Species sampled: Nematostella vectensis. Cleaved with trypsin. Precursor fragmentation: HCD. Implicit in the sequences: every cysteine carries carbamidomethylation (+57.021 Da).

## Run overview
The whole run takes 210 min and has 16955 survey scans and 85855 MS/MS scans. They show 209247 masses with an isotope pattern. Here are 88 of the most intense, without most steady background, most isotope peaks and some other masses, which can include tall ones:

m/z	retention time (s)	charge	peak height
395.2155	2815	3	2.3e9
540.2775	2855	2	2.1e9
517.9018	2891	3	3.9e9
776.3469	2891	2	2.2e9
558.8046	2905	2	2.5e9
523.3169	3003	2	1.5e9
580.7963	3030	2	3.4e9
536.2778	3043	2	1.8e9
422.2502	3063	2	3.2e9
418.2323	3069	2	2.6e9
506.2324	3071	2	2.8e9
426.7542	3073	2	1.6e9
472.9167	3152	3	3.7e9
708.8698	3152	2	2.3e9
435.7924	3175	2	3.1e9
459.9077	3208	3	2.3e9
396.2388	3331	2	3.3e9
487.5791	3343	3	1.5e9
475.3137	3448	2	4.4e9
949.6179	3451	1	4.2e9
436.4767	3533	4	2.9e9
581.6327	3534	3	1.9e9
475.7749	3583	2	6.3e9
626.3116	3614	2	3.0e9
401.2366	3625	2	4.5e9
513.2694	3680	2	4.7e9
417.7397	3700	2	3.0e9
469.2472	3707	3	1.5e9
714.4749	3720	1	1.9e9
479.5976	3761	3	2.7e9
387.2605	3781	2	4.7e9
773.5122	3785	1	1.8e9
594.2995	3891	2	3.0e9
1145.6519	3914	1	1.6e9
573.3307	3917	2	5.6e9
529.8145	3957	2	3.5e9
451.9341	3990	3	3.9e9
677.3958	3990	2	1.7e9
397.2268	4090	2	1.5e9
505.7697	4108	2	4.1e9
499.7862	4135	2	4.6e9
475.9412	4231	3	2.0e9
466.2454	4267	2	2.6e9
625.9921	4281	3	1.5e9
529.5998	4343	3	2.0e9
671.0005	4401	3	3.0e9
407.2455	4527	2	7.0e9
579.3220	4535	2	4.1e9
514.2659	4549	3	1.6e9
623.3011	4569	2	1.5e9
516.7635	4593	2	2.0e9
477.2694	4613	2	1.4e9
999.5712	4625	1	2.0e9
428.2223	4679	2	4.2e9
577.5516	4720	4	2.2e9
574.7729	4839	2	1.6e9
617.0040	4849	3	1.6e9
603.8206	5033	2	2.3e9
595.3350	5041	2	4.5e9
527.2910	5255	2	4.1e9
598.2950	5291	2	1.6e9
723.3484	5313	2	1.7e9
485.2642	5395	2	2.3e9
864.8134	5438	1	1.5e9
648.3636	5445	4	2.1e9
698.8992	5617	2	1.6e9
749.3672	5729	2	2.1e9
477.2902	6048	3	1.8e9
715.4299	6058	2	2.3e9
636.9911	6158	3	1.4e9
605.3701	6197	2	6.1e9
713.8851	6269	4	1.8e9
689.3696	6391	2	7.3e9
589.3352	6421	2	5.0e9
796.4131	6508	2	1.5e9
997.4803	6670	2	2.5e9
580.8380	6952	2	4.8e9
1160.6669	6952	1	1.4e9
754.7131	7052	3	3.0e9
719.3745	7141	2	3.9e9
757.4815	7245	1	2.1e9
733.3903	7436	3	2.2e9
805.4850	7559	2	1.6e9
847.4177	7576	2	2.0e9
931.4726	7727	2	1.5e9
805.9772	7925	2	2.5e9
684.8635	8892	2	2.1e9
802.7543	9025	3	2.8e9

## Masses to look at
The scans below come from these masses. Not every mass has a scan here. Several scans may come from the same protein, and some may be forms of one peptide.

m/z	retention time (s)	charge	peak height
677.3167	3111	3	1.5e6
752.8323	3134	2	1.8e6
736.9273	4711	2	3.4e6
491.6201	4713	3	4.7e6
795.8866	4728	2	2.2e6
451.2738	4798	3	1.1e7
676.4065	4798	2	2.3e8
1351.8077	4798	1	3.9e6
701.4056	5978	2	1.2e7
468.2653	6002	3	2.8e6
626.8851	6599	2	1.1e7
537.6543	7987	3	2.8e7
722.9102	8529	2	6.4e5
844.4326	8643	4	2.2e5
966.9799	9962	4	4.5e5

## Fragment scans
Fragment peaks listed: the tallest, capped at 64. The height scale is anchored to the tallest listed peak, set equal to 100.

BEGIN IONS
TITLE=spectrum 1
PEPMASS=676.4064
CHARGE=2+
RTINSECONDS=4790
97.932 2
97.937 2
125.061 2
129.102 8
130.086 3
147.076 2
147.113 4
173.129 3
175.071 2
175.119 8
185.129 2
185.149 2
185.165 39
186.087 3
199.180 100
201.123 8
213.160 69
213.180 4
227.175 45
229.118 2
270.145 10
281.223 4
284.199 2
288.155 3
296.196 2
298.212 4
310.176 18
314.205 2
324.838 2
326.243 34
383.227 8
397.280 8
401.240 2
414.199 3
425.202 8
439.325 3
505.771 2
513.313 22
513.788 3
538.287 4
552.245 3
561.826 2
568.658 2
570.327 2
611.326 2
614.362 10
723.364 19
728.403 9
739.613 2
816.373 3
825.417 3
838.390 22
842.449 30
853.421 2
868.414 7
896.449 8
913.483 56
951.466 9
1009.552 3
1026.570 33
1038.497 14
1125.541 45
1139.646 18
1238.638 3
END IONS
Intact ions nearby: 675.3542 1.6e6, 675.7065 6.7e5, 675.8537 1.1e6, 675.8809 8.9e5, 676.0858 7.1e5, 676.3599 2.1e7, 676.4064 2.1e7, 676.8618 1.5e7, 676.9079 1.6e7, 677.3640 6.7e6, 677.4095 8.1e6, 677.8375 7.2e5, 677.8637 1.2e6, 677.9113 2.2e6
Explained peaks: 175.12 y1 +R | 513.31 y4 +PQL | 614.36 y5 +T | 728.40 y6 +N | 842.45 y7 +N | 913.48 y8 +A | 1026.57 y9 +I | 513.79 y9++ | 1139.65 y10 +I | 570.33 y10++ | 213.16 b2 +LV | 326.24 b3 +I | 439.33 b4 +I | 825.42 y7-NH3 | 896.45 y8-NH3 | 185.17 a2 | 185.13 internal-IA | 186.09 internal-AN | 199.18 internal-II-CO | 227.18 internal-II | 298.21 internal-IIA | 397.28 internal-VIIA
Proposed sequence: LVIIANNTPQLR - firm

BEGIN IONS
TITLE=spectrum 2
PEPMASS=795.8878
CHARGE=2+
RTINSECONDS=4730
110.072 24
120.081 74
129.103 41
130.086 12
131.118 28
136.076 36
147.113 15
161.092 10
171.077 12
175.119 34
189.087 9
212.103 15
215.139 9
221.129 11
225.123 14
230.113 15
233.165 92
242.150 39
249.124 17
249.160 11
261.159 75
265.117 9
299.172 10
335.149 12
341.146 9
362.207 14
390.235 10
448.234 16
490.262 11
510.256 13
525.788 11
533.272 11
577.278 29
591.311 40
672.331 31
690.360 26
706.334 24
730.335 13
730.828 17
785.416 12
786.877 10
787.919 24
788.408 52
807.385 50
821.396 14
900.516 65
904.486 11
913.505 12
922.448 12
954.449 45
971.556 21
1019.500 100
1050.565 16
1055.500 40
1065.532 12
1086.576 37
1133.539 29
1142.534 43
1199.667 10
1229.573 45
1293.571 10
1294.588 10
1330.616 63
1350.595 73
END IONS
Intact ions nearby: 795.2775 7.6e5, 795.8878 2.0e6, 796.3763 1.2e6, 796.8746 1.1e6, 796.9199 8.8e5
Explained peaks: 175.12 y1 +R | 490.26 y4 +SVE | 591.31 y5 +T | 706.33 y6 +D | 807.39 y7 +T | 954.45 y8 +F | 1055.50 y9 +T | 1142.53 y10 +S | 1229.57 y11 +S | 1330.62 y12 +T | 261.16 b2 +IF | 362.21 b3 +T | 730.34 y13-H2O++ | 730.83 y13-NH3++ | 233.17 a2 | 786.88 prec-H2O++ | 161.09 internal-TS-CO | 171.08 internal-TS-H2O | 189.09 internal-TS | 221.13 internal-FT-CO | 249.12 internal-FT | 120.08 F immonium
Proposed sequence: IFTSSTFTDTSVER - firm
Further peaks fit a co-eluting peptide: GATYLDAPVSGGITAAK (2+), giving 147.11 y1 | 230.11 b3 | 390.24 y4 | 900.52 y10 | 971.56 y11 | 1086.58 y12 | 1199.67 y13

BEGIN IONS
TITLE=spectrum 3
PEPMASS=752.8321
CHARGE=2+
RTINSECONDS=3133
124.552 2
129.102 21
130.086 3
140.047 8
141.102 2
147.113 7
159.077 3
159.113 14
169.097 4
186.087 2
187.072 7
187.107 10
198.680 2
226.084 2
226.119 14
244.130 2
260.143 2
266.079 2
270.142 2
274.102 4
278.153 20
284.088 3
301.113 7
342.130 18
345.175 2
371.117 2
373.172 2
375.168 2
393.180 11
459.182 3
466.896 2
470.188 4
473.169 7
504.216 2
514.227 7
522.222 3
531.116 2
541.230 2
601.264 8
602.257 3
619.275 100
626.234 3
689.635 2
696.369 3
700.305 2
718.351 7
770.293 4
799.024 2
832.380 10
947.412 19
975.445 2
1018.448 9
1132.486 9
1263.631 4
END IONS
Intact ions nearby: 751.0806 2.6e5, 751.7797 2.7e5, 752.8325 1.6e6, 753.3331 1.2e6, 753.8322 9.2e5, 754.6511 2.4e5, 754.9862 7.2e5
Explained peaks: 147.11 y1 +K | 278.15 y2 +M | 393.18 y3 +D | 522.22 y4 +E | 619.28 y5 +P | 718.35 y6 +V | 832.38 y7 +N | 947.41 y8 +D | 1018.45 y9 +A | 1132.49 y10 +N | 187.11 b2 +VS | 244.13 b3 +G | 373.17 b4 +E | 129.10 y1-H2O | 130.09 y1-NH3 | 260.14 y2-H2O | 375.17 y3-H2O | 504.22 y4-H2O | 601.26 y5-H2O | 169.10 b2-H2O | 226.12 b3-H2O | 470.19 b5-NH3 | 541.23 b6-NH3 | 770.29 b8-NH3 | 159.11 a2 | 345.18 a4 | 159.08 internal-GE-CO | 186.09 internal-NA | 187.07 internal-GE | 274.10 internal-SGE | 301.11 internal-GEN | 342.13 internal-PED | 473.17 internal-PEDM
Proposed sequence: VSGENADNVPEDMK - firm

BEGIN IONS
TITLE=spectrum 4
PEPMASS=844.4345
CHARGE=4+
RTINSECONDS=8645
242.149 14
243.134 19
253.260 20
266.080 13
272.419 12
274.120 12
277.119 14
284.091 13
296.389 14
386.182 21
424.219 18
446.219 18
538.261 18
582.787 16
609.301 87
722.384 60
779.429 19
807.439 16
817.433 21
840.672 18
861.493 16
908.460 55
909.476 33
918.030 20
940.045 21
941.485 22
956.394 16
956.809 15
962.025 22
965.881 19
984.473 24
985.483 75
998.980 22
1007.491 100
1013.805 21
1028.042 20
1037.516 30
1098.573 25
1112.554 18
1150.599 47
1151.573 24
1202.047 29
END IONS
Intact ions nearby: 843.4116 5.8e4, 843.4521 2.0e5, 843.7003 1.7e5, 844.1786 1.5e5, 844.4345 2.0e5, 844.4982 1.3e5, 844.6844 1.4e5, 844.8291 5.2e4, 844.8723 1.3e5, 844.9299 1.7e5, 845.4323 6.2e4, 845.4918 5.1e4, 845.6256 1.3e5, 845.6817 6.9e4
Explained peaks: 424.22 y3 +NYK | 538.26 y4 +N | 609.30 y5 +A | 722.38 y6 +L | 908.46 y7 +W | 1037.52 y8 +E | 1150.60 y9 +L | 386.18 b3 +THF | 1007.49 b18++ | 1112.55 b20++ +PL | 446.22 y7-NH3++ | 998.98 b18-NH3++ | 243.13 internal-EL
Proposed sequence: THFIDSESGVELELVDKNPLLEWLANNYK picked at isotope +1 - good

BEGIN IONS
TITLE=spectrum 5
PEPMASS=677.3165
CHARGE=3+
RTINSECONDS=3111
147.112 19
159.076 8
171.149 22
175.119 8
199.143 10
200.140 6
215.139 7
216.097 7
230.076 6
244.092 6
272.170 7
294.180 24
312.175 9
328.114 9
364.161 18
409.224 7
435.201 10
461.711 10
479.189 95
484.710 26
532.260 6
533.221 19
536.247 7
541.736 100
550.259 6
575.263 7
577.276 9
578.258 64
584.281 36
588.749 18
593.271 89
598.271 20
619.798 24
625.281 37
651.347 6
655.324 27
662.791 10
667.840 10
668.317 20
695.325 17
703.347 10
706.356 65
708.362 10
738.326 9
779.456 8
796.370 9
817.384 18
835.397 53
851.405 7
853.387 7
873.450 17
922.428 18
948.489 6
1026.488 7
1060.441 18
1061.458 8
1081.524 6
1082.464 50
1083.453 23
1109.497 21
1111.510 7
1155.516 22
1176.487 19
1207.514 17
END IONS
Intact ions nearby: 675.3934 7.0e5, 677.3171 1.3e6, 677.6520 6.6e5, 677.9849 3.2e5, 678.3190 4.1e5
Explained peaks: 147.11 y1 +K | 364.16 y3 +CG | 435.20 y4 +A | 536.25 y5 +T | 593.27 y6 +G | 706.36 y7 +L | 835.40 y8 +E | 948.49 y9 +I | 668.32 y13++ | 159.08 b2 +TG | 532.26 b5 +VHH | 695.33 b6 +Y | 796.37 b7 +T | 853.39 b8 +G | 484.71 b9++ +N(deam) | 1082.46 b10 +N | 541.74 b10++ | 598.27 b11++ +I | 662.79 b12++ +E | 575.26 y6-H2O | 817.38 y8-H2O | 533.22 b10-NH3++ | 230.08 internal-N(deam)N
Proposed sequence: TGVHHYTGN(deam)NIELGTACGK - fair / TGVHHYTGNN(deam)IELGTACGK - speculative

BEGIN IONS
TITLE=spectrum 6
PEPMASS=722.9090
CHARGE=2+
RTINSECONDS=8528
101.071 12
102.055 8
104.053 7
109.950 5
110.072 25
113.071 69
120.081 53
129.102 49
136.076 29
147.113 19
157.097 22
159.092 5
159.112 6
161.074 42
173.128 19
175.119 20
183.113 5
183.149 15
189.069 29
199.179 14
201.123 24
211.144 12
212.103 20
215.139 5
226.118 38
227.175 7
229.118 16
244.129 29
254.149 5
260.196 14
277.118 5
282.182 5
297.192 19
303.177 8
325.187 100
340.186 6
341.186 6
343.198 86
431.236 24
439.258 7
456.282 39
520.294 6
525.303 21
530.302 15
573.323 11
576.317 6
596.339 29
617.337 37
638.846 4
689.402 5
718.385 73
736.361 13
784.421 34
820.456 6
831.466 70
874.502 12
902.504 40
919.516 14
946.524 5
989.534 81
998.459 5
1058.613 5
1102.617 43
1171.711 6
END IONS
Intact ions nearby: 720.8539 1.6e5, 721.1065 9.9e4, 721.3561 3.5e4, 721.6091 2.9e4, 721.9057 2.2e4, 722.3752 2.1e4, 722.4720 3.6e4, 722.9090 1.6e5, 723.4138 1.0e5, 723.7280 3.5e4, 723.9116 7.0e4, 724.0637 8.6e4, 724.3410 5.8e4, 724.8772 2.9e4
Explained peaks: 175.12 y1 +R | 303.18 y2 +Q | 431.24 y3 +Q | 530.30 y4 +V | 617.34 y5 +S | 718.39 y6 +T | 831.47 y7 +I | 902.50 y8 +A | 989.53 y9 +S | 1102.62 y10 +L | 157.10 b1 +(carb)-L | 244.13 b2 +S | 343.20 b3 +V | 456.28 b4 +L | 226.12 b2-H2O | 325.19 b3-H2O | 525.30 b5-H2O | 596.34 b6-H2O | 129.10 a1 | 173.13 internal-LS-CO | 183.11 internal-LS-H2O | 201.12 internal-LS | 215.14 internal-IT | 101.07 Q immonium
Proposed sequence: (carb)-LSVLSAITSVQQR - good

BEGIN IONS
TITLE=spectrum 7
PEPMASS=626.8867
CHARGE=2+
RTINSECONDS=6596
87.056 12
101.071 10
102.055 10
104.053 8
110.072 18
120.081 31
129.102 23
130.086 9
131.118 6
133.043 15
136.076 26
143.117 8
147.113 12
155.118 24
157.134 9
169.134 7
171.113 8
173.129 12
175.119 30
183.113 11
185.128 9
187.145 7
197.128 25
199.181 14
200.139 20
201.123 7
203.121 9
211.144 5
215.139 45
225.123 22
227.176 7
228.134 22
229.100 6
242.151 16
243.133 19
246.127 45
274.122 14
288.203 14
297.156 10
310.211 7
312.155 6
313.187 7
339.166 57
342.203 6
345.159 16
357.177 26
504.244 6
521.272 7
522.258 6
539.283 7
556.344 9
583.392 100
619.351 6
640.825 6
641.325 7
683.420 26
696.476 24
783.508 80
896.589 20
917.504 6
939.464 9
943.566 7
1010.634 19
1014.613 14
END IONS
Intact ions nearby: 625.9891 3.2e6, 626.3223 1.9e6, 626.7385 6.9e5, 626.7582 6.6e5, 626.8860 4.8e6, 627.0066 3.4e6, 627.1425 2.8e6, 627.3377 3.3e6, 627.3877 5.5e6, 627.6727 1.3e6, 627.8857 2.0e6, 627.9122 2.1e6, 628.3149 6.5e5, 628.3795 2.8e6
Explained peaks: 175.12 y1 +R | 583.39 y5 | 696.48 y6 +I | 783.51 y7 +S | 896.59 y8 +L | 1010.63 y9 +N | 243.13 b2 +EL | 357.18 b3 +N | 225.12 b2-H2O | 339.17 b3-H2O | 539.28 b5-H2O | 102.06 a1 | 215.14 a2 | 173.13 internal-LS-CO | 183.11 internal-LS-H2O | 200.14 internal-LN-CO | 201.12 internal-LS | 211.14 internal-IP | 228.13 internal-LN | 310.21 internal-PIV | 87.06 N immonium
Proposed sequence: ELNLSIPIVVR - firm

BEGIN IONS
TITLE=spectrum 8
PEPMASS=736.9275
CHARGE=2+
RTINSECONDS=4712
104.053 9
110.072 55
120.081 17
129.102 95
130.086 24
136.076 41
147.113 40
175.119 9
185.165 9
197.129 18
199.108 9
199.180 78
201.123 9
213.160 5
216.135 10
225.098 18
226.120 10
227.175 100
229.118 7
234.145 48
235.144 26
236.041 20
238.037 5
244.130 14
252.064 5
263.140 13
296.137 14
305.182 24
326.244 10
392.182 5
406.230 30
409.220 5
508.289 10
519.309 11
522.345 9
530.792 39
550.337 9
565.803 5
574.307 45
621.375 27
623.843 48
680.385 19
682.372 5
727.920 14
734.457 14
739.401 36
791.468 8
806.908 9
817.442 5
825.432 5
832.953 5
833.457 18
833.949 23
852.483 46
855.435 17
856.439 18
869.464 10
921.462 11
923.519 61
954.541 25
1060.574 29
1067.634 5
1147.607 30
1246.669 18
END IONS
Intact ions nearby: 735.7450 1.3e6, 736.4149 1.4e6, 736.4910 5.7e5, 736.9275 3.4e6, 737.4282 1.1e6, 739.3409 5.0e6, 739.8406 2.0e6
Explained peaks: 147.11 y1 +K | 234.15 y2 +S | 305.18 y3 +A | 406.23 y4 +T | 519.31 y5 +I | 682.37 y6 +Y | 739.40 y7 +G | 852.48 y8 +L | 923.52 y9 +A | 1060.57 y10 +H | 530.79 y10++ | 1147.61 y11 +S | 574.31 y11++ | 1246.67 y12 +V | 623.84 y12++ | 680.39 y13++ +L | 227.18 b2 +IL | 326.24 b3 +V | 550.34 b5 +SH | 621.38 b6 +A | 734.46 b7 +L | 791.47 b8 +G | 954.54 b9 +Y | 1067.63 b10 +I | 129.10 y1-H2O | 130.09 y1-NH3 | 216.14 y2-H2O | 199.18 a2 | 727.92 prec-H2O++ | 185.17 internal-LV-CO | 213.16 internal-LV | 225.10 internal-SH | 296.14 internal-SHA | 409.22 internal-SHAL | 110.07 H immonium | 136.08 Y immonium
Proposed sequence: ILVSHALGYITASK - firm

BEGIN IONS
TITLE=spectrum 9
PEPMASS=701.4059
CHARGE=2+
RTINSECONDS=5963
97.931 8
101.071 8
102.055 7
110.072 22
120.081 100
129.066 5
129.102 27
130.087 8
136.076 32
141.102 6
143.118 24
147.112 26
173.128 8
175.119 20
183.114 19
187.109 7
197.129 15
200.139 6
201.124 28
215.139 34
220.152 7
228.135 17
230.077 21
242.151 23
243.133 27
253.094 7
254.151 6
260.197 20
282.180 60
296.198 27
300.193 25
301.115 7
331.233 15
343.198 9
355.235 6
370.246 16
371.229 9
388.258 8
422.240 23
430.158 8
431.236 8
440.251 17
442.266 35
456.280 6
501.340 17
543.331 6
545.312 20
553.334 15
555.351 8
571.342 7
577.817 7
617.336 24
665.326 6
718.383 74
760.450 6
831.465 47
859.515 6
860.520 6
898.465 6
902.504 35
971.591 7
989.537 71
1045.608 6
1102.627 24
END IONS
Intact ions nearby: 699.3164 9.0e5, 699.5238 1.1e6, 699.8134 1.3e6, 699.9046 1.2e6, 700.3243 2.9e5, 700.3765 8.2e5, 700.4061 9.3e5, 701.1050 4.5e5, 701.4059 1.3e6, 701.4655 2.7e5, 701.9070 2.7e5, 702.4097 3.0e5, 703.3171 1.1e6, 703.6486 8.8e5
Relative to scan 6, this peptide measures about 43.01 Da lighter. Recurring here: that scan's y1, y3, y5, y6, y7, y8, y9 and y10. Shifted by that mass: that scan's b2 to 201.12, b3 to 300.19.
Explained peaks: 175.12 y1 +R | 431.24 y3 +QQ | 617.34 y5 +SV | 718.38 y6 +T | 831.47 y7 +I | 902.50 y8 +A | 989.54 y9 +S | 1102.63 y10 +L | 201.12 b2 +LS | 300.19 b3 +V | 571.34 b6 +LSA | 183.11 b2-H2O | 282.18 b3-H2O | 553.33 b6-H2O | 173.13 a2 | 371.23 internal-VLSA | 101.07 Q immonium
Proposed sequence: LSVLSAITSVQQR - firm

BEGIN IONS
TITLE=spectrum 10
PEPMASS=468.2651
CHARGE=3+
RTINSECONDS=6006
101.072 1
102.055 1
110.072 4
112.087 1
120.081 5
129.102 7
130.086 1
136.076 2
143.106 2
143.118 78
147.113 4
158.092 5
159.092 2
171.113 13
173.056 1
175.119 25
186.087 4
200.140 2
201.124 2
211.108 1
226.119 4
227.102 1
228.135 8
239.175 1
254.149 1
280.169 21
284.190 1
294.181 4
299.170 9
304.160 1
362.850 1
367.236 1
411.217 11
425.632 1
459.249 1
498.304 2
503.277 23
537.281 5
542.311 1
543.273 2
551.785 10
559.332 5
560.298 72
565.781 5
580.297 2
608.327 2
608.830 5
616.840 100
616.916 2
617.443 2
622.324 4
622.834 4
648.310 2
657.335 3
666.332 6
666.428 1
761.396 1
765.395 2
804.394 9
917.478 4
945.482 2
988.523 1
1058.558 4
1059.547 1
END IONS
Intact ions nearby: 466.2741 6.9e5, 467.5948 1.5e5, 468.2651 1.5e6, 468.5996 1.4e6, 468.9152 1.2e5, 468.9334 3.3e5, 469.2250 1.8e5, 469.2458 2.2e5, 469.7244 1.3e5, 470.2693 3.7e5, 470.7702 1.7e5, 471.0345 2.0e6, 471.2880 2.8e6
Explained peaks: 175.12 y1 +R | 304.16 y2 +E | 559.33 y4 +RV | 280.17 y4++ | 411.22 y6++ +FD | 503.28 y8++ +AL | 560.30 y9++ +N | 616.84 y10++ +I | 171.11 b2 +GI | 158.09 y1-NH3 | 657.34 y5-NH3 | 804.39 y6-NH3 | 917.48 y7-NH3 | 459.25 y7-NH3++ | 988.52 y8-NH3 | 551.79 y9-NH3++ | 608.33 y10-NH3++ | 143.12 a2 | 186.09 internal-NA | 200.14 internal-IN-CO | 228.14 internal-IN | 299.17 internal-INA | 102.06 E immonium | 112.09 R-NH3 immonium | 120.08 F immonium
Proposed sequence: GIINALFDRVER - firm

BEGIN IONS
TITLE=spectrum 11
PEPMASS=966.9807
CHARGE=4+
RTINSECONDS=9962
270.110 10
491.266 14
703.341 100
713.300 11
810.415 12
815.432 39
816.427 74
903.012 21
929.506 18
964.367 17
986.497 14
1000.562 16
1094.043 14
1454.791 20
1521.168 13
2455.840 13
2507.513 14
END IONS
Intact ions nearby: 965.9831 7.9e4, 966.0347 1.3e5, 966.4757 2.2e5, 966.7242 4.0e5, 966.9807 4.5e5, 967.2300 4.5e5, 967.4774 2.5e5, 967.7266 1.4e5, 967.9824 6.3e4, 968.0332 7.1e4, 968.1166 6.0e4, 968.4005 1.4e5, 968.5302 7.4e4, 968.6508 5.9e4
Explained peaks: 491.27 y4 | 703.34 y6 +PD | 816.43 y7 +L | 929.51 y8 +I | 1000.56 y9 +A | 270.11 internal-PGD
Proposed sequence: SLPDNIYLVMSTLPGDEYECLPNLQAILPDACLK picked at isotope +2 - tentative

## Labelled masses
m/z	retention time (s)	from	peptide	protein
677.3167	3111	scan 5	TGVHHYTGN(deam)NIELGTACGK (site uncertain)	Large ribosomal subunit protein eL30 (A7RQD8)
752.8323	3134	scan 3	VSGENADNVPEDMK	AAA+ ATPase domain-containing protein (A7RNA9)
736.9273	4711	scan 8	ILVSHALGYITASK	AAA+ ATPase domain-containing protein (A7RNA9)
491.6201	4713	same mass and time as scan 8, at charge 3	ILVSHALGYITASK	AAA+ ATPase domain-containing protein (A7RNA9)
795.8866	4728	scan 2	IFTSSTFTDTSVER	AAA+ ATPase domain-containing protein (A7RNA9)
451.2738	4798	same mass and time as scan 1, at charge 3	LVIIANNTPQLR	Large ribosomal subunit protein eL30 (A7RQD8)
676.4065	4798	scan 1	LVIIANNTPQLR	Large ribosomal subunit protein eL30 (A7RQD8)
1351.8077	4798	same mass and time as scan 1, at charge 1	LVIIANNTPQLR	Large ribosomal subunit protein eL30 (A7RQD8)
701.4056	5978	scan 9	LSVLSAITSVQQR	Eukaryotic peptide chain release factor subunit 1 (A7S428)
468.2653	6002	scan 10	GIINALFDRVER	AAA+ ATPase domain-containing protein (A7RNA9)
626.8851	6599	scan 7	ELNLSIPIVVR	Succinate--CoA ligase [ADP-forming] subunit beta, mitochondrial (A7S8F2)
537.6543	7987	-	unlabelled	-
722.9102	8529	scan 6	(carb)-LSVLSAITSVQQR	Eukaryotic peptide chain release factor subunit 1 (A7S428)
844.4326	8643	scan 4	THFIDSESGVELELVDKNPLLEWLANNYK picked at isotope +1	Eukaryotic peptide chain release factor subunit 1 (A7S428)
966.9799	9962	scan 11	SLPDNIYLVMSTLPGDEYECLPNLQAILPDACLK picked at isotope +2 (uncertain)	AAA+ ATPase domain-containing protein (A7RNA9), if the peptide is right

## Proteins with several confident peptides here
- Scans 1 and 5: 2 peptides of Large ribosomal subunit protein eL30 (NEMVEDRAFT_v1g180772, A7RQD8). These scans cover residues 45-56 and 69-87 of its 118 residues.
- Scans 2, 3, 8 and 10: 4 peptides of AAA+ ATPase domain-containing protein (NEMVEDRAFT_v1g87696, A7RNA9). These scans cover residues 5-18, 368-381, 531-542 and 547-560 of its 625 residues. Scan 11 may belong here too.
- Scans 4, 6 and 9: 2 peptides of Eukaryotic peptide chain release factor subunit 1 (NEMVEDRAFT_v1g185421, A7S428). These scans cover residues 70-82 and 356-384 of its 438 residues.